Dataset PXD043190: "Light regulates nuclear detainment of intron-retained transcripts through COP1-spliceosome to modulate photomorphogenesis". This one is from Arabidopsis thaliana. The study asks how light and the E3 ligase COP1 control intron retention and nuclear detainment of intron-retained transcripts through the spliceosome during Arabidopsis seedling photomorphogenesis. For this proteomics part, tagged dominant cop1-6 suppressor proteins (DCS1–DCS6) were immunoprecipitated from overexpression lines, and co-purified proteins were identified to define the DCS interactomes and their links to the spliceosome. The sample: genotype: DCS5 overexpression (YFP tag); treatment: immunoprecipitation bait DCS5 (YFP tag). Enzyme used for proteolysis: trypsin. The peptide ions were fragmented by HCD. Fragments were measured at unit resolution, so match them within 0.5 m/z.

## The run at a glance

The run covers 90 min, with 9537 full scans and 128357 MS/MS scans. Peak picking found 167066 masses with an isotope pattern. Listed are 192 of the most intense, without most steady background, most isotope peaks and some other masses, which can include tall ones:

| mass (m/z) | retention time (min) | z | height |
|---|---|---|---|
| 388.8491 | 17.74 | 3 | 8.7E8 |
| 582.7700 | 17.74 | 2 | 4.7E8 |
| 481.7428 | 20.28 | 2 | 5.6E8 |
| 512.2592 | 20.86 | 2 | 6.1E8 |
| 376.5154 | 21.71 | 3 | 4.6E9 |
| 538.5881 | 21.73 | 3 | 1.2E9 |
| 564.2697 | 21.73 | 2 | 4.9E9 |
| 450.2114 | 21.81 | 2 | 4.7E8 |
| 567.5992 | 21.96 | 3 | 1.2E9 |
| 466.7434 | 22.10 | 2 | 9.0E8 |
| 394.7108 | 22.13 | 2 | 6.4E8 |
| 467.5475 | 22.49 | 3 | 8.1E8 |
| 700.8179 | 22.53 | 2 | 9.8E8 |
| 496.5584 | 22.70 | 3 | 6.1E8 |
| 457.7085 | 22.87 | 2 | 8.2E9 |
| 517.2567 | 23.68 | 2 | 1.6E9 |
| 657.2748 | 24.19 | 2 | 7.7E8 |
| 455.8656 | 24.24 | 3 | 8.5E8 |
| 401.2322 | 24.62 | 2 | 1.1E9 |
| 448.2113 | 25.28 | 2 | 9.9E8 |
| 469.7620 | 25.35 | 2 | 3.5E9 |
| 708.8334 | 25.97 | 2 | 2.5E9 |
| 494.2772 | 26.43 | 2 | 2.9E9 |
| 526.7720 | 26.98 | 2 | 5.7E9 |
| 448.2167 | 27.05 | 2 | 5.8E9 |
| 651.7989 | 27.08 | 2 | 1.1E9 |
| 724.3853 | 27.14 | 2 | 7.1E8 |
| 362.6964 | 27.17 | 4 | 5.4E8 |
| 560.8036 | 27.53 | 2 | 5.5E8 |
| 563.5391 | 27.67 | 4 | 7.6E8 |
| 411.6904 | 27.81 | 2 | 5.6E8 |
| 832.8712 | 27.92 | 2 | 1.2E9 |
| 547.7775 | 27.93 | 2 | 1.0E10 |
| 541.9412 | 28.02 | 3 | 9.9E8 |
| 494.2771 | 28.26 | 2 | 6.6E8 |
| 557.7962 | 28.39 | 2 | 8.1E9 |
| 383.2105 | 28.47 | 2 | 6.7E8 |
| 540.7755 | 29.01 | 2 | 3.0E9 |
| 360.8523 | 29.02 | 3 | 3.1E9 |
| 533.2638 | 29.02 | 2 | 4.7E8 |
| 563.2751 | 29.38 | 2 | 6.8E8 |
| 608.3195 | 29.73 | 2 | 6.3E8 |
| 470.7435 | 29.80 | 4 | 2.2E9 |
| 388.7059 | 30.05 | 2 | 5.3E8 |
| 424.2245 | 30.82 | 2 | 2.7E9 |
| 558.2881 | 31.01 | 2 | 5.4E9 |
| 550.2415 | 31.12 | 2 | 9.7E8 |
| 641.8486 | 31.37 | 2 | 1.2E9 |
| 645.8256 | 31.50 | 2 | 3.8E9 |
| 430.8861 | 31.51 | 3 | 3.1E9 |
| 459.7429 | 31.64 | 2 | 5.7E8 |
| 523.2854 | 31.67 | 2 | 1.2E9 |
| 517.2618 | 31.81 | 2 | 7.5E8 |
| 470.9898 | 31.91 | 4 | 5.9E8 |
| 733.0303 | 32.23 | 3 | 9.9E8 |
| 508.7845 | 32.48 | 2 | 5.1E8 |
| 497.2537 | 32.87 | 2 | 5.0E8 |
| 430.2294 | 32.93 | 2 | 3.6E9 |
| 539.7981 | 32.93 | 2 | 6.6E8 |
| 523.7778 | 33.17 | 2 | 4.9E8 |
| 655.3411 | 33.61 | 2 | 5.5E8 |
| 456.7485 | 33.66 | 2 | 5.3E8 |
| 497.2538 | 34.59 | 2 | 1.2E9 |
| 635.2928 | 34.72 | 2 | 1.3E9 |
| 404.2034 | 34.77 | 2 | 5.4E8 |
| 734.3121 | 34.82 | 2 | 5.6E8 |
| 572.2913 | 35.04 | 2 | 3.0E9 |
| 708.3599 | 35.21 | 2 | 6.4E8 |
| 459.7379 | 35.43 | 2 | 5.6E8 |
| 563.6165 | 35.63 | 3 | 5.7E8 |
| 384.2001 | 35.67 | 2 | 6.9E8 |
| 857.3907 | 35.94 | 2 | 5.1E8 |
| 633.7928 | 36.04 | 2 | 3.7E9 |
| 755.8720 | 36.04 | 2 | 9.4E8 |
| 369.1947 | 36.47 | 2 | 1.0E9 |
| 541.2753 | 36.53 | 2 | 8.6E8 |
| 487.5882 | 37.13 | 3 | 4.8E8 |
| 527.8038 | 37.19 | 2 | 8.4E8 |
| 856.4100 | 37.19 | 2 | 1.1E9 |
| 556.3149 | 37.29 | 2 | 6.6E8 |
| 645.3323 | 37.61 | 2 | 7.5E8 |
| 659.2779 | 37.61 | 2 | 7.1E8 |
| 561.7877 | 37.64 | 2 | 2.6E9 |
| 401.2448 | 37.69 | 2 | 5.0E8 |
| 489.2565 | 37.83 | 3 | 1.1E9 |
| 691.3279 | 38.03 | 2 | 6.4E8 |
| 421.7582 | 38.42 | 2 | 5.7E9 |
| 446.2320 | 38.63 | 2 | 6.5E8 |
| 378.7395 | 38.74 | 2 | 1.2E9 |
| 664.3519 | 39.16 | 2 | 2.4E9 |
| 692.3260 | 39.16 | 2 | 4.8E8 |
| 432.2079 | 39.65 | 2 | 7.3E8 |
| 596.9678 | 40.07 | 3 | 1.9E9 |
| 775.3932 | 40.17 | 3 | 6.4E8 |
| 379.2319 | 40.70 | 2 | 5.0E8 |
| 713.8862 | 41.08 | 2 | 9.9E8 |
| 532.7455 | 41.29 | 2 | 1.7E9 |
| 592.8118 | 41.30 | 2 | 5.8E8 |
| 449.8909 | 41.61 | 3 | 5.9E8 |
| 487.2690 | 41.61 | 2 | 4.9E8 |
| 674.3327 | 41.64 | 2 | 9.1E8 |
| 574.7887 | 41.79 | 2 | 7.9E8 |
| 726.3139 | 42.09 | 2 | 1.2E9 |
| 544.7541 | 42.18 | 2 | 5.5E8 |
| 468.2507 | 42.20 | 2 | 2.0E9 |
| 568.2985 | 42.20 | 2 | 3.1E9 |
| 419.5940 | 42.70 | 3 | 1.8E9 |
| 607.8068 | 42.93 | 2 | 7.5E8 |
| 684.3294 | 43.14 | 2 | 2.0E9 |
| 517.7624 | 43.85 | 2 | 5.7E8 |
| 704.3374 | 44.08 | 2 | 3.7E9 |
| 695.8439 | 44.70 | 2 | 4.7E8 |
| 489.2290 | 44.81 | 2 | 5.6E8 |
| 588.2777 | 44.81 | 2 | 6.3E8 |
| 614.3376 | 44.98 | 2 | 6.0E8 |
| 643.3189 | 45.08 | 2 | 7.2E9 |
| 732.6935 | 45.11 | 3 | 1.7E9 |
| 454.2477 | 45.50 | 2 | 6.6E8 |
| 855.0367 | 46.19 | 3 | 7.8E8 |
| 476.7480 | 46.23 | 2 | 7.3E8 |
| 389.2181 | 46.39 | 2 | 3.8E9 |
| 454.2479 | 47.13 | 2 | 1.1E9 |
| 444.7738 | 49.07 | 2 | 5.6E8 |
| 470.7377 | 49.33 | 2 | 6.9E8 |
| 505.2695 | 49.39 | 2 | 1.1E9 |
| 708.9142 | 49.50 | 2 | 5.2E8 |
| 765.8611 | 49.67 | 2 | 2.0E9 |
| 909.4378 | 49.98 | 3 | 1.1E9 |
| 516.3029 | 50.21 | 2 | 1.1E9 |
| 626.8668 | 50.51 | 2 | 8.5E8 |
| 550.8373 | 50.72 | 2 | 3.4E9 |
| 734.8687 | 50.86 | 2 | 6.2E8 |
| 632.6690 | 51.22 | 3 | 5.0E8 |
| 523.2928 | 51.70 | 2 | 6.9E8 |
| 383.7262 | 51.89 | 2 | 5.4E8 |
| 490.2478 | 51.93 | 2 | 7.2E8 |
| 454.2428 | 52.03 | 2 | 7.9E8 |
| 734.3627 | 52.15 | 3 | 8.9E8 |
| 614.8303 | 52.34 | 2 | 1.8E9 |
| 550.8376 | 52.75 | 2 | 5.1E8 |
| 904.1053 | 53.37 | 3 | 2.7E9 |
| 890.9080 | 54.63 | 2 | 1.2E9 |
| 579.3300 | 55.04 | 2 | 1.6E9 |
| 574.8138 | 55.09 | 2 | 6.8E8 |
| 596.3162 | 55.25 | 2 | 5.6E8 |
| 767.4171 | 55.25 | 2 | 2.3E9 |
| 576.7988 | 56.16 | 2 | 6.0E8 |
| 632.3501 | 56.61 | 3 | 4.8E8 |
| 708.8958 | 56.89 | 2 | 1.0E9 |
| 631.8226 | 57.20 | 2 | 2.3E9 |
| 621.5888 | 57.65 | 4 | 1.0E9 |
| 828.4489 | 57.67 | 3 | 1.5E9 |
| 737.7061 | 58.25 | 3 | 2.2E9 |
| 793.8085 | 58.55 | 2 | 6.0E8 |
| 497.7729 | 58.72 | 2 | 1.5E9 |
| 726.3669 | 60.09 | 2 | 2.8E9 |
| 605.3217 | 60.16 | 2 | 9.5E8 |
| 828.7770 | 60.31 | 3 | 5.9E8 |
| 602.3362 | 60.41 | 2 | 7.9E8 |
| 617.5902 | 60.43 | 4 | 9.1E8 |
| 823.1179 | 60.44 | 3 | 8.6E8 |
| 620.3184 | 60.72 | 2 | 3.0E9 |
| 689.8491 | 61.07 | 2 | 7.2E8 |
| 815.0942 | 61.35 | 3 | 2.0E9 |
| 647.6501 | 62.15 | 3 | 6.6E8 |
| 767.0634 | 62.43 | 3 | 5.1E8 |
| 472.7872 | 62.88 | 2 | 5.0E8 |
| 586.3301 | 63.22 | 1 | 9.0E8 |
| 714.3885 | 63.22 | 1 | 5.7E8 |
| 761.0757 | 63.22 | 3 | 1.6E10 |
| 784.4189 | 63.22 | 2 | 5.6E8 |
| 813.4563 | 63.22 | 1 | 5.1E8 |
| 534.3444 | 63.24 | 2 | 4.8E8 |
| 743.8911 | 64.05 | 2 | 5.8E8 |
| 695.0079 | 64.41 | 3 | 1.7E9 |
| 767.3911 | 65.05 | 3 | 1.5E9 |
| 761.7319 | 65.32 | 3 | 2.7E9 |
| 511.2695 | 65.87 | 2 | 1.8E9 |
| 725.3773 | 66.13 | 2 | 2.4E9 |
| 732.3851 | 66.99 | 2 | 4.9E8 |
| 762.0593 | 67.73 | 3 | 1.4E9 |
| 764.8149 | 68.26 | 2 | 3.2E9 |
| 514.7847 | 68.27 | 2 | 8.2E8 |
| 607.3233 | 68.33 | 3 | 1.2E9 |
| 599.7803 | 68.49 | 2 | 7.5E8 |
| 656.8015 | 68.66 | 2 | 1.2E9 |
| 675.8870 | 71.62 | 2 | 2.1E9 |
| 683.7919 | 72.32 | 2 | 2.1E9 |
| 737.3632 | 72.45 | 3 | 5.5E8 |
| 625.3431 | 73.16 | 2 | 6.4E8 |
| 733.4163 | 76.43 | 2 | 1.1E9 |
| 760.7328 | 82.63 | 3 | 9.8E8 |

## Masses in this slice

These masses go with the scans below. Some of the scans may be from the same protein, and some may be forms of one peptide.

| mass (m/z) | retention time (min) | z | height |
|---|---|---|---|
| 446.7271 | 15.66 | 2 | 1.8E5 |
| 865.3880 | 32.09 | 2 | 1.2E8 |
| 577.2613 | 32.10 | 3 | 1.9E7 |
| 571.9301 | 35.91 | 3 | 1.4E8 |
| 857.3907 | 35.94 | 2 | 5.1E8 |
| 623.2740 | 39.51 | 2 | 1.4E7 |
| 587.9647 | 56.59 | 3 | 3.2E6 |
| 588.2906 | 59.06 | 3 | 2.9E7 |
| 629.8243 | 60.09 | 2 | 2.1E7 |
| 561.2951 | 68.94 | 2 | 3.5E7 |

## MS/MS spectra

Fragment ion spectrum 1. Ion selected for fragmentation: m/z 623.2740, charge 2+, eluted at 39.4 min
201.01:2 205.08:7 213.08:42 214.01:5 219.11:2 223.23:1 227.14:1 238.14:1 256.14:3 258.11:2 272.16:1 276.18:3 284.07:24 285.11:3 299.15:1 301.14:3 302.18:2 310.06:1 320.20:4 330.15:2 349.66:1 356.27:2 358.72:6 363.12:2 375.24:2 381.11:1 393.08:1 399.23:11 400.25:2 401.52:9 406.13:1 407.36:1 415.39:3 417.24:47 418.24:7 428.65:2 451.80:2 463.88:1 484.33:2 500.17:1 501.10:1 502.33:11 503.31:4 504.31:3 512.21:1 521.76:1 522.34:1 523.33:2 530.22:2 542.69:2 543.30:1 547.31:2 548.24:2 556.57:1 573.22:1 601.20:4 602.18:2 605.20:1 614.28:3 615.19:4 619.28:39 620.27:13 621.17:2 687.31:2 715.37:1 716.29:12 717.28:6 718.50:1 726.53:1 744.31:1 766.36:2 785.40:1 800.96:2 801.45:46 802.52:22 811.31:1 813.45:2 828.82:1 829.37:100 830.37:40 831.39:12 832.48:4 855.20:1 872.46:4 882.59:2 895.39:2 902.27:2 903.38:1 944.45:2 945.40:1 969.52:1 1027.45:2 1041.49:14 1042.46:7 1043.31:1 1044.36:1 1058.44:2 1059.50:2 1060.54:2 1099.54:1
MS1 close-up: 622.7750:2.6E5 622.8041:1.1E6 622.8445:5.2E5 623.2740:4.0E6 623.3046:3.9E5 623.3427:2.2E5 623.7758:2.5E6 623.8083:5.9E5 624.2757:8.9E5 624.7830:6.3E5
Top candidate: SMREDPLPDAD (very high)
Protein: Pre-mRNA-splicing factor SLU7-B (SMP2, O23174) (or a close relative)
Assignments: 205.08 y2; 320.20 y3; 375.24 b3; 399.23 y4-H2O; 400.25 y4-H2O 13C; 417.24 y4; 418.24 y4 13C; 601.20 b5-H2O; 602.18 b5-H2O 13C; 614.28 parent-H2O 2+; 619.28 b5; 620.27 b5 13C; 716.29 b6; 717.28 b6 13C; 801.45 a7; 829.37 b7; 830.37 b7 13C; 1041.49 b9; 1042.46 b9 13C

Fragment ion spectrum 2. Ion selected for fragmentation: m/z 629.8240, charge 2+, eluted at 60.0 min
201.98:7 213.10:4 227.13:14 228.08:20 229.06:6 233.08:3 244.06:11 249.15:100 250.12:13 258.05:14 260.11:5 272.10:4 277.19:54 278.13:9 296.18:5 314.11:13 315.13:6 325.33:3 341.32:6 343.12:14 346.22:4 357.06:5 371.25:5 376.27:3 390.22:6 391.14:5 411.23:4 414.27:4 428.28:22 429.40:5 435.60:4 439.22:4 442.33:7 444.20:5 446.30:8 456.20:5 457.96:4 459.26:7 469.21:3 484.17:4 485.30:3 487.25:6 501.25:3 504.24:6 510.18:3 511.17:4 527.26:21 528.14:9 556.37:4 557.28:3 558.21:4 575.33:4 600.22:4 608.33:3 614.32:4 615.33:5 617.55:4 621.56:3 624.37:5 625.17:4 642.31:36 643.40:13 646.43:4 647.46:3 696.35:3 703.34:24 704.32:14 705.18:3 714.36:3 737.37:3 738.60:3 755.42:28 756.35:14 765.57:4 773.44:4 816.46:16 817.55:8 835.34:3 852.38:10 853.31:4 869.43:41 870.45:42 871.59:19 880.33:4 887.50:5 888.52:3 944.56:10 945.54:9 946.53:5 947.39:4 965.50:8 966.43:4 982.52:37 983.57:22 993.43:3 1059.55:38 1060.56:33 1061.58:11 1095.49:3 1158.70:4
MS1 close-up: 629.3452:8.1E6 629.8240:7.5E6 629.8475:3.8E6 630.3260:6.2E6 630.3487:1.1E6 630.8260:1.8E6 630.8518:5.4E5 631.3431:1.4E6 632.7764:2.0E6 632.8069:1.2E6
Top candidate: YLLNLDVNSAH (very high)
Protein: Pre-mRNA-splicing factor SLU7-B (SMP2, O23174) (or a close relative)
Assignments: 227.13 y2; 249.15 a2; 277.19 b2; 296.18 y3-H2O; 314.11 y3; 390.22 b3; 411.23 y4-NH3; 428.28 y4; 429.40 y4 13C; 487.25 b4-NH3; 504.24 b4; 527.26 y5; 528.14 y5 13C; 624.37 y6-H2O; 642.31 y6; 643.40 y6 13C; 714.36 b6-H2O; 737.37 y7-H2O; 755.42 y7; 756.35 y7 13C; 852.38 y8-NH3; 853.31 y8-NH3 13C; 869.43 y8; 945.54 b8; 946.53 b8 13C; 965.50 y9-NH3; 966.43 y9-NH3 13C; 982.52 y9; 983.57 y9 13C

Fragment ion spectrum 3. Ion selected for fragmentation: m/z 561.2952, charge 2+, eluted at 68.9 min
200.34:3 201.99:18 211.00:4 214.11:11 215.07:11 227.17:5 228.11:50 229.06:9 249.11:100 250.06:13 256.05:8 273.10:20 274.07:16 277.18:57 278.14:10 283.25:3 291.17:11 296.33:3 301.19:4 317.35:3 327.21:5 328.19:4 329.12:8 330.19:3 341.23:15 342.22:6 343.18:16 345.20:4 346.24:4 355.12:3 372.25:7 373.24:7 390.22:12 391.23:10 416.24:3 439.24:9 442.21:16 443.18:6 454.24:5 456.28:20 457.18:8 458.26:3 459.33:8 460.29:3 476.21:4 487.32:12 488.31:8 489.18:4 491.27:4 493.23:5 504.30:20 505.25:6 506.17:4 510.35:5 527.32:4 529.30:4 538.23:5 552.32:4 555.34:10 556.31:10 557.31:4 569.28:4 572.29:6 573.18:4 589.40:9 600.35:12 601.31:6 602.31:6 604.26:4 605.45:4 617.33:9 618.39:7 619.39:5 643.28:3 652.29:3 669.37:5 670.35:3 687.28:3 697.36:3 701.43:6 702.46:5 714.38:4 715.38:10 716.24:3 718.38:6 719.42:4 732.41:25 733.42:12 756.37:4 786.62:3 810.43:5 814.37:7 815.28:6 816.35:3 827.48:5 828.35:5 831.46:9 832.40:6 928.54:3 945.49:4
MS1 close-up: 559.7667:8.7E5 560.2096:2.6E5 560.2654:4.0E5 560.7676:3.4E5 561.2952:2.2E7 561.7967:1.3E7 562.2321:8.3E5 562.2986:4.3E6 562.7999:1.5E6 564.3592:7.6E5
Compared with scan 2, this peptide measures about 137.06 Da lighter. Recurring here: scan 2's b2, b4 and b8. Moved by the same mass: scan 2's y4 to 291.17 (y3 here).
Top candidate: YLLNLDVNSA (very high)
Protein: Pre-mRNA-splicing factor SLU7-B (SMP2, O23174) (or a close relative)
Assignments: 249.11 a2; 273.10 y3-H2O; 277.18 b2; 291.17 y3; 390.22 y4 or b3; 487.32 b4-NH3; 504.30 b4; 589.40 a5; 600.35 b5-NH3 or y6-H2O; 617.33 b5; 715.38 b6-NH3 or y7-NH3; 732.41 y7 or b6; 827.48 y8-H2O; 831.46 b7; 832.40 b7 13C; 928.54 b8-NH3; 945.49 b8

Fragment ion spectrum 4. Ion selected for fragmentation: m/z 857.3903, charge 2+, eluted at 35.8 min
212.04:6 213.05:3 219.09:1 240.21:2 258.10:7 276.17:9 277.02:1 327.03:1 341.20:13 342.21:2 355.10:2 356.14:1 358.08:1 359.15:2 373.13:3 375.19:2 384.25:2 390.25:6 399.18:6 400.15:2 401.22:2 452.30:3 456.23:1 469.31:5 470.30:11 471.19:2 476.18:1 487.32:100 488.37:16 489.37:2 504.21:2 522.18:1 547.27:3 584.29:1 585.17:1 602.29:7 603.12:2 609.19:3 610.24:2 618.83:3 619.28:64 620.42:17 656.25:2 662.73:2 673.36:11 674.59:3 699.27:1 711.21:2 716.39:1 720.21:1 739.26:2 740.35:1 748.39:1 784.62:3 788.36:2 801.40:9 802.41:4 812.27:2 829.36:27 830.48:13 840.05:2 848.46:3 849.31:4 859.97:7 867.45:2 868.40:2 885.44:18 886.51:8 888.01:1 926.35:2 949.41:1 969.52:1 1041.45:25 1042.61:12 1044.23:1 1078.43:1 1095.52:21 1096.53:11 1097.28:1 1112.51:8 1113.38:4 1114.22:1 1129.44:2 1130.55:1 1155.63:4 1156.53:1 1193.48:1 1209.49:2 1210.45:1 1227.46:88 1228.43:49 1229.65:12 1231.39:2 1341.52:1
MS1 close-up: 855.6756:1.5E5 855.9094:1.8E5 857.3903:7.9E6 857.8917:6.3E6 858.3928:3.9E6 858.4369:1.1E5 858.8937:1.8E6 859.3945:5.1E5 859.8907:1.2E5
Relative to scan 1, this peptide measures about 468.23 Da heavier. Recurring here: that scan's b3, b5, b7 and b9. Shifted by that mass: scan 1's y2 to 673.36 (y6 here), y3 to 788.36 (y7 here), y4 to 885.44 (y8 here).
Top candidate: SMREDPLPDADPNEK (very high)
Protein: Pre-mRNA-splicing factor SLU7-B (SMP2, O23174)
Assignments: 258.10 y2-H2O; 276.17 y2; 373.13 y3-NH3; 375.19 b3; 390.25 y3; 469.31 y4-H2O; 470.30 y4-NH3; 471.19 y4-NH3 13C; 487.32 y4; 488.37 y4 13C; 504.21 b4; 619.28 b5; 620.42 b5 13C; 673.36 y6; 788.36 y7; 801.40 a7; 829.36 b7; 830.48 b7 13C; 848.46 parent-H2O 2+; 868.40 y8-NH3; 885.44 y8; 886.51 y8 13C; 1041.45 b9; 1042.61 b9 13C; 1095.52 y10; 1096.53 y10 13C; 1112.51 b10; 1113.38 b10 13C; 1209.49 b11-H2O; 1227.46 b11; 1228.43 b11 13C

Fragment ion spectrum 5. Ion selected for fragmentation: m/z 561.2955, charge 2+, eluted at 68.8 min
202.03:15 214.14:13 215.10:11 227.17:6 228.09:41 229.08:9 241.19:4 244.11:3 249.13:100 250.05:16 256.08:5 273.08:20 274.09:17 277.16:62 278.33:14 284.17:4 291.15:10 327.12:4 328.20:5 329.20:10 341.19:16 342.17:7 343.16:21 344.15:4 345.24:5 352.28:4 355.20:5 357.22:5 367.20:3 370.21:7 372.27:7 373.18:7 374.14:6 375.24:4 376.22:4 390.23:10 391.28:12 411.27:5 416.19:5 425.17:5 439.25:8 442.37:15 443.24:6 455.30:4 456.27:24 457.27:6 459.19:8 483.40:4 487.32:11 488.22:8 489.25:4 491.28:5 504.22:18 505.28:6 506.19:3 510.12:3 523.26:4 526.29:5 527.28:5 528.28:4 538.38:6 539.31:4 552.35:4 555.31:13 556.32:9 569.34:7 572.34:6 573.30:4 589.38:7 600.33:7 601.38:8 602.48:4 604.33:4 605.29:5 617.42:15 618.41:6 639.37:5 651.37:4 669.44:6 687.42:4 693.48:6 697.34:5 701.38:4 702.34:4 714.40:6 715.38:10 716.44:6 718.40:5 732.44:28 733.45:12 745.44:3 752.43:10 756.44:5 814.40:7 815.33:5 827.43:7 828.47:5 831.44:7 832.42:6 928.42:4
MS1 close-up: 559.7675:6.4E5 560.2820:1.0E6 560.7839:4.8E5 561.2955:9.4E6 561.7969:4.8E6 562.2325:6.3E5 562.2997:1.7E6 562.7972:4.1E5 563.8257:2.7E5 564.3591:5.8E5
Same precursor as scan 3 and at about the same time. The peaks in common include scan 3's b2, b4, b5, b7 and y3.
Top candidate: YLLNLDVNSA (very high)
Protein: Pre-mRNA-splicing factor SLU7-B (SMP2, O23174) (or a close relative)
Assignments: 249.13 a2; 273.08 y3-H2O; 277.16 b2; 291.15 y3; 390.23 y4 or b3; 487.32 b4-NH3; 504.22 b4; 617.42 b5; 715.38 b6-NH3 or y7-NH3; 732.44 b6 or y7; 827.43 y8-H2O; 831.44 b7

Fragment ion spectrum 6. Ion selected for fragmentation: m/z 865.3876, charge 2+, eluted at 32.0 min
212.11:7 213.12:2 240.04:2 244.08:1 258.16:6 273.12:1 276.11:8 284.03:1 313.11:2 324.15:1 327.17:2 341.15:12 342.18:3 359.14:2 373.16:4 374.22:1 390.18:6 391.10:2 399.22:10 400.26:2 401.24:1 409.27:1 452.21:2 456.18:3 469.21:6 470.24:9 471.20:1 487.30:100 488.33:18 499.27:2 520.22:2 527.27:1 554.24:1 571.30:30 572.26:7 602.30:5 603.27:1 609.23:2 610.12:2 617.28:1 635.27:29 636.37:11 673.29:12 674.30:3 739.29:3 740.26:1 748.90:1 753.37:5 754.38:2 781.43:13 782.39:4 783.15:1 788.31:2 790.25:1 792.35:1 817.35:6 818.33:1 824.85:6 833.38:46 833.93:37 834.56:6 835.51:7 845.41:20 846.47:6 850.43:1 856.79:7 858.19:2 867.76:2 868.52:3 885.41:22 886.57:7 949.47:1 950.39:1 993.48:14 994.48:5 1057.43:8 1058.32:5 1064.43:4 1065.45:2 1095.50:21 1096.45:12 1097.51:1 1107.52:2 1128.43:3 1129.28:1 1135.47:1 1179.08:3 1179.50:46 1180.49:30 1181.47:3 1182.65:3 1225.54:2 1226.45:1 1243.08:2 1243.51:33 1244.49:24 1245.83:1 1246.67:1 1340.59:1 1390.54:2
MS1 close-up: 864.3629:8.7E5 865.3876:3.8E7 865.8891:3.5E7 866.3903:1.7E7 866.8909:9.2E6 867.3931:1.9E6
Against scan 4, the neutral mass is about 15.99 Da heavier. Recurring here: scan 4's y2, y3, y4, y6, y7, y8 and y10. Shifted by that mass: scan 4's b5 to 635.27, b7 to 845.41, b9 to 1057.43, b10 to 1128.43, b11 to 1243.51.
Top candidate: SM[Oxidation]REDPLPDADPNEK (very high)
Protein: Pre-mRNA-splicing factor SLU7-B (SMP2, O23174)
Assignments: 258.16 y2-H2O; 276.11 y2; 390.18 y3; 469.21 y4-H2O; 470.24 y4-NH3; 471.20 y4-NH3 13C; 487.30 y4; 488.33 y4 13C; 602.30 y5; 603.27 y5 13C; 635.27 b5; 636.37 b5 13C; 673.29 y6; 674.30 y6 13C; 788.31 y7; 817.35 a7; 845.41 b7; 846.47 b7 13C; 885.41 y8; 886.57 y8 13C; 1057.43 b9; 1058.32 b9 13C; 1095.50 y10; 1096.45 y10 13C; 1128.43 b10; 1129.28 b10 13C; 1225.54 b11-H2O; 1243.51 b11; 1244.49 b11 13C

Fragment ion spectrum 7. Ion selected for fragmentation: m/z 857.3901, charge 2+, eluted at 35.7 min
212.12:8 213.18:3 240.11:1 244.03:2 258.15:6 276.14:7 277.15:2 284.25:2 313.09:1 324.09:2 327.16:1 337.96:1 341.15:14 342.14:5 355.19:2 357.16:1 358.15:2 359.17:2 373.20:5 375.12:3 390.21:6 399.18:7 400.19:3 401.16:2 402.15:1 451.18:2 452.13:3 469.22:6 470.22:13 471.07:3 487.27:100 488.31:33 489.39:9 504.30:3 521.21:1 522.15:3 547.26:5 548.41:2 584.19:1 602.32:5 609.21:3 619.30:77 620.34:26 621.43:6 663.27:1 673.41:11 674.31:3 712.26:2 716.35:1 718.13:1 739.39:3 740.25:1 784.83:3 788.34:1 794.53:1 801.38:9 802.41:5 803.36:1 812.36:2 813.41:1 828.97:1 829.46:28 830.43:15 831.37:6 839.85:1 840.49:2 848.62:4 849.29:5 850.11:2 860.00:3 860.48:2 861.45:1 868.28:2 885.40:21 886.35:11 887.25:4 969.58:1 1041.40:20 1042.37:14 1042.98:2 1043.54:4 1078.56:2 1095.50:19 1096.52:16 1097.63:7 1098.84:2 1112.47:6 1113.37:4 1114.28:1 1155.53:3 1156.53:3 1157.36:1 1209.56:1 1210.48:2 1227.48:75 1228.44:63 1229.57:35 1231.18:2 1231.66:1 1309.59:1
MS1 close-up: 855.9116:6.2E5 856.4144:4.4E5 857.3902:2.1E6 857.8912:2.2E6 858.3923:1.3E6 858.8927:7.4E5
The same precursor as scan 4 and at about the same time. The peaks in common include that scan's b10, b11, y2, y3, y4, y6, y8 and y10.
Top candidate: SMREDPLPDADPNEK (very high)
Protein: Pre-mRNA-splicing factor SLU7-B (SMP2, O23174)
Assignments: 258.15 y2-H2O; 276.14 y2; 373.20 y3-NH3; 375.12 b3; 390.21 y3; 469.22 y4-H2O; 470.22 y4-NH3; 471.07 y4-NH3 13C; 487.27 y4; 488.31 y4 13C; 504.30 b4; 619.30 b5; 620.34 b5 13C; 673.41 y6; 674.31 y6 13C; 801.38 a7; 812.36 b7-NH3; 813.41 b7-NH3 13C; 829.46 b7; 830.43 b7 13C; 868.28 y8-NH3; 885.40 y8; 886.35 y8 13C; 1041.40 b9; 1042.37 b9 13C; 1095.50 y10; 1096.52 y10 13C; 1112.47 b10; 1113.37 b10 13C; 1227.48 b11; 1228.44 b11 13C

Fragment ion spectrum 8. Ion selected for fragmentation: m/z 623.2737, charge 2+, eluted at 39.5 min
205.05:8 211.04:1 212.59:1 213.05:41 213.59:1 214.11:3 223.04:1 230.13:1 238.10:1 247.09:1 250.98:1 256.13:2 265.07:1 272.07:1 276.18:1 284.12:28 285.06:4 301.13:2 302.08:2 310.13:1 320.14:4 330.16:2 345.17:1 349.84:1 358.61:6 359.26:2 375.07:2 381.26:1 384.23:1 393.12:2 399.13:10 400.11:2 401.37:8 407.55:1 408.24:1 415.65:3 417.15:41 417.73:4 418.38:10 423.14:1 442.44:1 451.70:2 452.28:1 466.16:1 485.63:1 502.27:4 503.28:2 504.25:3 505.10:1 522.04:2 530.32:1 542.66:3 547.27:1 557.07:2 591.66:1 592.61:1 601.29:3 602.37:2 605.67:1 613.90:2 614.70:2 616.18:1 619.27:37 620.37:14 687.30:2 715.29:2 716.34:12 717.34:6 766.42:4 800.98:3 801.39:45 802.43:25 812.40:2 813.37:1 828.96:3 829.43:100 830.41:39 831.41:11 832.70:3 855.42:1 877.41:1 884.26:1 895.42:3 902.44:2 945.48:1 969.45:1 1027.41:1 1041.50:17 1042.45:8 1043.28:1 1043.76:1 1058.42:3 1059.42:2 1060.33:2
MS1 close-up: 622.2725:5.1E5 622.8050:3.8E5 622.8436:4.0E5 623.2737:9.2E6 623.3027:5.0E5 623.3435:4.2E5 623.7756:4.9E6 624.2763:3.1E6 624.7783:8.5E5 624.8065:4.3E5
The same precursor as scan 1 and at about the same time. Recurring here: scan 1's b3, b5, b6, b7, b9, y2, y3 and y4.
Top candidate: SMREDPLPDAD (very high)
Protein: Pre-mRNA-splicing factor SLU7-B (SMP2, O23174) (or a close relative)
Assignments: 205.05 y2; 320.14 y3; 375.07 b3; 399.13 y4-H2O; 400.11 y4-H2O 13C; 417.15 y4; 504.25 b4; 601.29 b5-H2O; 619.27 b5; 620.37 b5 13C; 716.34 b6; 717.34 b6 13C; 801.39 a7; 829.43 b7; 830.41 b7 13C; 1041.50 b9; 1042.45 b9 13C

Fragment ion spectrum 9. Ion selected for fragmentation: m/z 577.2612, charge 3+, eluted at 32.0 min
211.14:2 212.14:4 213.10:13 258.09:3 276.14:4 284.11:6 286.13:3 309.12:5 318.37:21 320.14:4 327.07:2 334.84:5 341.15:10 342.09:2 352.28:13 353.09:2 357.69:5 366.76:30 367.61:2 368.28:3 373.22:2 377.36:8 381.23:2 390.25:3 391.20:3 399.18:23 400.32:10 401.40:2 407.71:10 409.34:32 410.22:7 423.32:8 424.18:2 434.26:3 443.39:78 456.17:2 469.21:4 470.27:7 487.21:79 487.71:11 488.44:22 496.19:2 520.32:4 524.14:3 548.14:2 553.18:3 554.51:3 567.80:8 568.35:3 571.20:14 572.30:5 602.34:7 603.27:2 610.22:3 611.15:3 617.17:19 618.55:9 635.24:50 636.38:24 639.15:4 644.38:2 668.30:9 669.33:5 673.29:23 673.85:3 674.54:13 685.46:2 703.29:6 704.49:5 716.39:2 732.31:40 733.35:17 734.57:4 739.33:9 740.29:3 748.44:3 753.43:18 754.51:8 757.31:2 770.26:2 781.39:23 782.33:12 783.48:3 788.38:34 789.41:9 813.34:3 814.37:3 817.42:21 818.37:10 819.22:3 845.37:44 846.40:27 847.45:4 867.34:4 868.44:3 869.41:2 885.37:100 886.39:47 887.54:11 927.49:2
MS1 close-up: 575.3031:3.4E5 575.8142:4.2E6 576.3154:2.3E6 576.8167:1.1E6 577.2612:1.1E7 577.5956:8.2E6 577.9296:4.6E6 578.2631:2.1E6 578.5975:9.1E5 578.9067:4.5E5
Same neutral mass as scan 6, at another charge and at about the same time. Shared peaks include that scan's b7, y2, y3, y4, y5, y6, y7 and y8.
Top candidate: SM[Oxidation]REDPLPDADPNEK (very high)
Protein: Pre-mRNA-splicing factor SLU7-B (SMP2, O23174)
Assignments: 258.09 y2-H2O; 276.14 y2; 318.37 b5 2+; 366.76 b6 2+; 390.25 y3; 443.39 y8 2+; 469.21 y4-H2O; 487.21 y4; 571.20 parent-H2O 3+; 602.34 y5; 603.27 y5 13C; 617.17 b5-H2O; 635.24 b5; 636.38 b5 13C; 673.29 y6; 732.31 b6; 733.35 b6 13C; 739.33 y13-H2O 2+; 788.38 y7; 789.41 y7 13C; 845.37 b7; 846.40 b7 13C; 885.37 y8; 886.39 y8 13C

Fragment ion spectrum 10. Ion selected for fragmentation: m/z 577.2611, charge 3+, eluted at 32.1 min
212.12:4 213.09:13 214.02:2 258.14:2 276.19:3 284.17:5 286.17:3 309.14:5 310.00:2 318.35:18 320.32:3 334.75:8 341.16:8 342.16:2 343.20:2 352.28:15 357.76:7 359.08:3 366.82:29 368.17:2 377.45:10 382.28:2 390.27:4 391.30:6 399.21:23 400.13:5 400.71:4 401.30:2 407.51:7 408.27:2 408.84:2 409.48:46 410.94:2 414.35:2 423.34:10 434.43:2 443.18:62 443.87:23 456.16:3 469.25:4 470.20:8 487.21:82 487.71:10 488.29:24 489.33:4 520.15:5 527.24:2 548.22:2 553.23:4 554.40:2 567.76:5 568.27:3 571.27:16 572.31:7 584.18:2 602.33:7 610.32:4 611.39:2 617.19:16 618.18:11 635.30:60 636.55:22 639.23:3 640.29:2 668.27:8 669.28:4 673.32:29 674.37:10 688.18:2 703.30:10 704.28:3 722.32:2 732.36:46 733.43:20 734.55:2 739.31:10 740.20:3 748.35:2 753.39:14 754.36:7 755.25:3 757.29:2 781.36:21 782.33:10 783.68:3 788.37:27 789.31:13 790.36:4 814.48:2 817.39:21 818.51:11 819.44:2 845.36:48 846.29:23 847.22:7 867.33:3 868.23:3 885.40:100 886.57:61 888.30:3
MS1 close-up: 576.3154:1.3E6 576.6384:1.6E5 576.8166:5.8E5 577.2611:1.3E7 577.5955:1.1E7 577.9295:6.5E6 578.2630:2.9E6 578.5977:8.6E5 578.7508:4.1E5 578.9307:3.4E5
Same precursor as scan 9 and at about the same time. Recurring here: scan 9's y2, y3, y4, y5, y6, y7, y8 and y8 2+.
Top candidate: SM[Oxidation]REDPLPDADPNEK (very high)
Protein: Pre-mRNA-splicing factor SLU7-B (SMP2, O23174)
Assignments: 258.14 y2-H2O; 276.19 y2; 318.35 b5 2+; 366.82 b6 2+; 390.27 y3; 423.34 b7 2+; 443.18 y8 2+; 469.25 y4-H2O; 470.20 y4-NH3; 487.21 y4; 571.27 parent-H2O 3+; 602.33 y5; 617.19 b5-H2O; 635.30 b5; 673.32 y6; 674.37 y6 13C; 732.36 b6; 733.43 b6 13C; 748.35 y13 2+; 788.37 y7; 789.31 y7 13C; 845.36 b7; 846.29 b7 13C; 885.40 y8; 886.57 y8 13C

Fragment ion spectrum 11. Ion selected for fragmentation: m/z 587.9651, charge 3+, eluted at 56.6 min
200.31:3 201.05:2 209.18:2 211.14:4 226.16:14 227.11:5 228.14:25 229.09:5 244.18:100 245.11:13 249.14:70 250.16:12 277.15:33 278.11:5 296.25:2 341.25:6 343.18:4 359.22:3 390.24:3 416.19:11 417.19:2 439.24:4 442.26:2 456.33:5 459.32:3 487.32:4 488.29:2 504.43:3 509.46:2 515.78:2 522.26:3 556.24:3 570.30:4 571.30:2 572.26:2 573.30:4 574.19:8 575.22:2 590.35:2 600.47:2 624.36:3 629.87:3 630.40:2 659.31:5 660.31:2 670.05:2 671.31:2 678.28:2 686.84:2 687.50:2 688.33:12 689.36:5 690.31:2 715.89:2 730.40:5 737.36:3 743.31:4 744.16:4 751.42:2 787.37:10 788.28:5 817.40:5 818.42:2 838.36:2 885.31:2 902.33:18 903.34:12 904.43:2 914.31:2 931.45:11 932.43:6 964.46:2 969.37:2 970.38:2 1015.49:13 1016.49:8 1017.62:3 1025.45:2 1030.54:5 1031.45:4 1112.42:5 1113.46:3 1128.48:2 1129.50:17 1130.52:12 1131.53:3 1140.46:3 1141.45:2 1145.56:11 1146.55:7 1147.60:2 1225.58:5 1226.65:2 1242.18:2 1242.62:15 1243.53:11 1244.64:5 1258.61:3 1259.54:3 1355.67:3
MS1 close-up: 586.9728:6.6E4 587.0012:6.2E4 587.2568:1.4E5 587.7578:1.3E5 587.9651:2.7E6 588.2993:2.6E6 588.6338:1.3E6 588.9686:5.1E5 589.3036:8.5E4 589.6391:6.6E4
Compared with scan 2, the neutral mass is about 503.24 Da heavier. The peaks in common include that scan's b2 and b3. Shifted by that mass: scan 2's y2 to 730.40 (y6 here), y3 to 817.40 (y7 here), y4 to 931.45 (y8 here), y5 to 1030.54 (y9 here), y6 to 1145.56 (y10 here).
Top candidate: YLLNLDVNSAHYDPK (very high)
Protein: Pre-mRNA-splicing factor SLU7-B (SMP2, O23174) (or a close relative)
Assignments: 226.16 y2-H2O; 244.18 y2; 249.14 a2; 277.15 b2; 341.25 y3-H2O; 359.22 y3; 390.24 b3; 416.19 b7 2+; 522.26 y4; 573.30 y10 2+; 629.87 y11 2+; 659.31 y5; 660.31 y5 13C; 686.84 y12 2+; 730.40 y6; 817.40 y7; 818.42 y7 13C; 931.45 y8; 932.43 y8 13C; 1015.49 b9-NH3; 1016.49 b9-NH3 13C; 1030.54 y9; 1031.45 y9 13C; 1145.56 y10; 1146.55 y10 13C; 1258.61 y11; 1259.54 y11 13C

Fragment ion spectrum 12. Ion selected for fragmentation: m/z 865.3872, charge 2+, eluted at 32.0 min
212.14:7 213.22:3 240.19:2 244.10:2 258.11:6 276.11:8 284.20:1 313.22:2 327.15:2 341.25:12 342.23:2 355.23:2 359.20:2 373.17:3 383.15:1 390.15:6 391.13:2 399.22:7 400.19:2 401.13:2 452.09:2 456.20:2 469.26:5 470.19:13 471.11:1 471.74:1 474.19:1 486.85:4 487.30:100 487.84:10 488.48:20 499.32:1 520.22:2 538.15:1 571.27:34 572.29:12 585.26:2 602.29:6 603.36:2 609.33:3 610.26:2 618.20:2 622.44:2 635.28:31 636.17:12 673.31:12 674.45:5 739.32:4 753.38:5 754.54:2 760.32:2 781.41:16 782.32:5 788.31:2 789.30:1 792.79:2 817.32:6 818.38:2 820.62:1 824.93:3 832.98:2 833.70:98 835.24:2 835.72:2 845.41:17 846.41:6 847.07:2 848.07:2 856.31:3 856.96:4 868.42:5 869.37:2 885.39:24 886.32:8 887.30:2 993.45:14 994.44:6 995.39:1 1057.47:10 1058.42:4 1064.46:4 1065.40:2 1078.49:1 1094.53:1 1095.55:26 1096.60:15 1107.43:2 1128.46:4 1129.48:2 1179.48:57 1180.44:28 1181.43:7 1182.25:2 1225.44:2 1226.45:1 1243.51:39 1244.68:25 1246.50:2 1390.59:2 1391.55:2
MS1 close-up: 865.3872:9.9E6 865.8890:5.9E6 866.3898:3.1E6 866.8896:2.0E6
Same precursor as scan 6 and at about the same time. Shared peaks include scan 6's y2, y3, y4, y5, y6, y7, y8 and y10.
Top candidate: SM[Oxidation]REDPLPDADPNEK (very high)
Protein: Pre-mRNA-splicing factor SLU7-B (SMP2, O23174)
Assignments: 258.11 y2-H2O; 276.11 y2; 390.15 y3; 469.26 y4-H2O; 470.19 y4-NH3; 471.11 y4-NH3 13C; 487.30 y4; 602.29 y5; 603.36 y5 13C; 635.28 b5; 636.17 b5 13C; 673.31 y6; 674.45 y6 13C; 788.31 y7; 845.41 b7; 846.41 b7 13C; 868.42 y8-NH3; 869.37 y8-NH3 13C; 885.39 y8; 886.32 y8 13C; 1057.47 b9; 1058.42 b9 13C; 1095.55 y10; 1096.60 y10 13C; 1128.46 b10; 1129.48 b10 13C; 1225.44 b11-H2O; 1243.51 b11; 1244.68 b11 13C

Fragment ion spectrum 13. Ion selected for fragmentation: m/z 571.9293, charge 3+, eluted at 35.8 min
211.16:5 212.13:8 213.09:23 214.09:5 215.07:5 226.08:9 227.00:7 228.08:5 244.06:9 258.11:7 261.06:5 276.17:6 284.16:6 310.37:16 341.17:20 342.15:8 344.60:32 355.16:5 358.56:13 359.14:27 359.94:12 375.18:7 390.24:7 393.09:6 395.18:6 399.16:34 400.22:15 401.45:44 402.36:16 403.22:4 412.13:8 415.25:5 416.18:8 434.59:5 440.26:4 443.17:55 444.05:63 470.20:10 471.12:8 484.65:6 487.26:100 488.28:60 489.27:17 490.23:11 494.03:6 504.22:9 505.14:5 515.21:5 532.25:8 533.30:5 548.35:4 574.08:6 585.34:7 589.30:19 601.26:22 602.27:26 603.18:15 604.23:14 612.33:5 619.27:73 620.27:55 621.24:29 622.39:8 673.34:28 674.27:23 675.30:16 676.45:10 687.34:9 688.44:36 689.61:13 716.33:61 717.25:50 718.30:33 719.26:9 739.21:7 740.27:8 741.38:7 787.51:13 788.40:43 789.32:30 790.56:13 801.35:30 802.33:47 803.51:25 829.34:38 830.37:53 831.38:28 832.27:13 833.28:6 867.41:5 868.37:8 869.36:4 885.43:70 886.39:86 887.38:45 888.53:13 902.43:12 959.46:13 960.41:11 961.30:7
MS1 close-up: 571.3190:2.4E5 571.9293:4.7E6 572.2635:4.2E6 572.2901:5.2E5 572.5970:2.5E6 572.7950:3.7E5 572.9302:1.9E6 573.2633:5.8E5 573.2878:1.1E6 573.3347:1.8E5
The same neutral mass as scan 4, in a different charge state and at about the same time. The peaks in common include scan 4's b5, b7, y2, y3, y4, y6, y7 and y8.
Top candidate: SMREDPLPDADPNEK (very high)
Protein: Pre-mRNA-splicing factor SLU7-B (SMP2, O23174)
Assignments: 276.17 y2; 310.37 b5 2+; 375.18 b3; 390.24 y3; 415.25 b7 2+; 443.17 y8 2+; 470.20 y4-NH3; 487.26 y4; 504.22 b4; 601.26 b5-H2O; 602.27 y5; 619.27 b5; 673.34 y6; 716.33 b6; 788.40 y7; 829.34 b7; 867.41 y8-H2O; 868.37 y8-NH3; 869.36 y8-NH3 13C; 885.43 y8

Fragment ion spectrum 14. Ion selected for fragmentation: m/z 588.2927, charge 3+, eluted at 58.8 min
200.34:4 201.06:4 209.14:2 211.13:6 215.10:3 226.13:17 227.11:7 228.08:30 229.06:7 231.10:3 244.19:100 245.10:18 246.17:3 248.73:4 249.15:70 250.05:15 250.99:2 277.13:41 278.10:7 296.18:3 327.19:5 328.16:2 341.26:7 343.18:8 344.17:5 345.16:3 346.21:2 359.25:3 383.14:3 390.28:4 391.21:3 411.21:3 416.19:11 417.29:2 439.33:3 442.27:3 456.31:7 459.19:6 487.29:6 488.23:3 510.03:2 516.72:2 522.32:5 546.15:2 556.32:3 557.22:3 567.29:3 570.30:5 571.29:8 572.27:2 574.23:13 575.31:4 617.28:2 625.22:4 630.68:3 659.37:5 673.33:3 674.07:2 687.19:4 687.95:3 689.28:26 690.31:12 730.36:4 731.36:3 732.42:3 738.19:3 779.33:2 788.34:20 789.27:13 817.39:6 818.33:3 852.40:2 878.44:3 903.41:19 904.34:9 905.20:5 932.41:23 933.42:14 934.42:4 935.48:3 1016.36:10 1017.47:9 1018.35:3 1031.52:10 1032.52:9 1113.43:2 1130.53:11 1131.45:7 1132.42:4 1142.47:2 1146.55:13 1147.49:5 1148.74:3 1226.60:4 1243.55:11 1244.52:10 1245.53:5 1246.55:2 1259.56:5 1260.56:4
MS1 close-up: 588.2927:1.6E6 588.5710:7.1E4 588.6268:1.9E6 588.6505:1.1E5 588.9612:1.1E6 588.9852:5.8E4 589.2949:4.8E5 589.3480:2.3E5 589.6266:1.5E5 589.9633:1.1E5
Against scan 11, this peptide measures about 0.98 Da heavier. Shared peaks include that scan's b3, b7 2+, y2, y3, y4, y5, y6 and y7.
Top candidate: YLLNLDVN[Deamidated]SAHYDPK (high)
Protein: Pre-mRNA-splicing factor SLU7-B (SMP2, O23174) (or a close relative)
Assignments: 226.13 y2-H2O; 244.19 y2; 249.15 a2; 277.13 b2; 359.25 y3; 390.28 b3; 416.19 b7 2+; 487.29 b4-NH3; 522.32 y4; 574.23 y10 2+; 659.37 y5; 730.36 y6; 732.42 b6; 817.39 y7; 818.33 y7 13C; 932.41 y8; 933.42 y8 13C; 1031.52 y9; 1146.55 y10; 1147.49 y10 13C; 1259.56 y11; 1260.56 y11 13C

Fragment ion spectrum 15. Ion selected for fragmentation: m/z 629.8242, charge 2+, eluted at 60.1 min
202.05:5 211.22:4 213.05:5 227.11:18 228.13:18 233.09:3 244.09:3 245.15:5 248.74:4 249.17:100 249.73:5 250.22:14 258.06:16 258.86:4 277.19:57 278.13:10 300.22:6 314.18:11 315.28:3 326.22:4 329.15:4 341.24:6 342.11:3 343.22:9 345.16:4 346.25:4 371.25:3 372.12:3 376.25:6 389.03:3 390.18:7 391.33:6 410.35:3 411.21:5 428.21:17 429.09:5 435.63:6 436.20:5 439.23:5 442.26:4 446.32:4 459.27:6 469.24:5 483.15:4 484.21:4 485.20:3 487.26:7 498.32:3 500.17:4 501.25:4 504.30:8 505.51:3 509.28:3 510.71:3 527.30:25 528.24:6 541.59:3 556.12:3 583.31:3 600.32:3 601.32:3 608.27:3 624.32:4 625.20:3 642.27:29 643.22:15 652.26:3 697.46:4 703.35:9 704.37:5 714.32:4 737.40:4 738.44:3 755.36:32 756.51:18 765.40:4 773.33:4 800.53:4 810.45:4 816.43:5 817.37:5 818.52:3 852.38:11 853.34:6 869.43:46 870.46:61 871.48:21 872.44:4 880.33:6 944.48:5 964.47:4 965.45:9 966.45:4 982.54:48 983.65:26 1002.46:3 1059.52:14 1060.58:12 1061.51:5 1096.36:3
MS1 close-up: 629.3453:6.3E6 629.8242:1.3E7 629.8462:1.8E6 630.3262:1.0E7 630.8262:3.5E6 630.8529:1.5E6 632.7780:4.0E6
Same precursor as scan 2 and at about the same time. Recurring here: that scan's y2, y3, y4, y5, y6, y7, y8 and y9.
Top candidate: YLLNLDVNSAH (very high)
Protein: Pre-mRNA-splicing factor SLU7-B (SMP2, O23174) (or a close relative)
Assignments: 227.11 y2; 249.17 a2; 277.19 b2; 314.18 y3; 390.18 b3; 411.21 y4-NH3; 428.21 y4; 429.09 y4 13C; 487.26 b4-NH3; 504.30 b4; 509.28 y5-H2O; 527.30 y5; 528.24 y5 13C; 600.32 b5-NH3; 624.32 y6-H2O; 642.27 y6; 643.22 y6 13C; 714.32 b6-H2O; 737.40 y7-H2O; 755.36 y7; 756.51 y7 13C; 852.38 y8-NH3; 853.34 y8-NH3 13C; 869.43 y8; 964.47 y9-H2O; 965.45 y9-NH3; 966.45 y9-NH3 13C; 982.54 y9; 983.65 y9 13C

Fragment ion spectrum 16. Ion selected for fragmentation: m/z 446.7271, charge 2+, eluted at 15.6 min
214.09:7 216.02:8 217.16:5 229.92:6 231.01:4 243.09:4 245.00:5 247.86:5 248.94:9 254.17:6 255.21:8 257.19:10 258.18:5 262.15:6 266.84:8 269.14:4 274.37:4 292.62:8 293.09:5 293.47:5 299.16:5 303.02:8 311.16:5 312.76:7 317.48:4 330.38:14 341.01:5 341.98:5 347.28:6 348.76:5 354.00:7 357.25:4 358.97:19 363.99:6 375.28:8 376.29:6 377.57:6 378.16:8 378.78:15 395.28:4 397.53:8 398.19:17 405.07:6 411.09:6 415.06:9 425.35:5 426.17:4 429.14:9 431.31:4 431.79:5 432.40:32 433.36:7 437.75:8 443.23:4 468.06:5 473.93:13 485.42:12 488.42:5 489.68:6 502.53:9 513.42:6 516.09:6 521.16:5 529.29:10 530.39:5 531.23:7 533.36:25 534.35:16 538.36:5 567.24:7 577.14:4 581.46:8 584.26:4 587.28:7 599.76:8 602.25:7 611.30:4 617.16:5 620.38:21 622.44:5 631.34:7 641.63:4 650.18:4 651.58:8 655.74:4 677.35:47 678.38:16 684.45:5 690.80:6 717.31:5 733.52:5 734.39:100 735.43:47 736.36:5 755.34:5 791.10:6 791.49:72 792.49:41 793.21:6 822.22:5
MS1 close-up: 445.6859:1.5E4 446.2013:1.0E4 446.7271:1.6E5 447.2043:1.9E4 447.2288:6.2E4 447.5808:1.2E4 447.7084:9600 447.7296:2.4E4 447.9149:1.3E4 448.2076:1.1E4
Top candidate: TGGGSTGTVR (very high)
Protein: Pre-mRNA-splicing factor SLU7-B (SMP2, O23174) (or a close relative)
Assignments: 216.02 b3; 255.21 b4-H2O; 257.19 y2-NH3; 330.38 y7-H2O 2+; 357.25 y3-H2O; 375.28 y3; 432.40 y4; 433.36 y4 13C; 437.75 parent-H2O 2+; 443.23 b6-H2O; 533.36 y5; 620.38 y6; 677.35 y7; 678.38 y7 13C; 734.39 y8; 735.43 y8 13C; 791.49 y9; 792.49 y9 13C

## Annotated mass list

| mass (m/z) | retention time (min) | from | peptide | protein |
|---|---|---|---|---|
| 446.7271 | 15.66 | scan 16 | TGGGSTGTVR | SMP2 (or a close relative) |
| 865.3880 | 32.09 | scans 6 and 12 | SM[Oxidation]REDPLPDADPNEK | SMP2 |
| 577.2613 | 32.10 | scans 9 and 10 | SM[Oxidation]REDPLPDADPNEK | SMP2 |
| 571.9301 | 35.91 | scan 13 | SMREDPLPDADPNEK | SMP2 |
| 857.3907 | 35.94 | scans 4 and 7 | SMREDPLPDADPNEK | SMP2 |
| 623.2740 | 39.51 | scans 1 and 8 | SMREDPLPDAD | SMP2 (or a close relative) |
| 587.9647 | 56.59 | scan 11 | YLLNLDVNSAHYDPK | SMP2 (or a close relative) |
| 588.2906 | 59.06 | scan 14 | YLLNLDVN[Deamidated]SAHYDPK | SMP2 (or a close relative) |
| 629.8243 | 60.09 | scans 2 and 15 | YLLNLDVNSAH | SMP2 (or a close relative) |
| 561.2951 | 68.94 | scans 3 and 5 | YLLNLDVNSA | SMP2 (or a close relative) |

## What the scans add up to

- Scans 1, 2, 3, 4, 5, 6, 7, 8, 9, 10, 11, 12, 13, 14, 15 and 16: 6 peptides of Pre-mRNA-splicing factor SLU7-B (SMP2, O23174). These scans cover residues 227-236, 247-261 and 264-278 of its 536 residues. 5 of the peptides could also come from a close relative.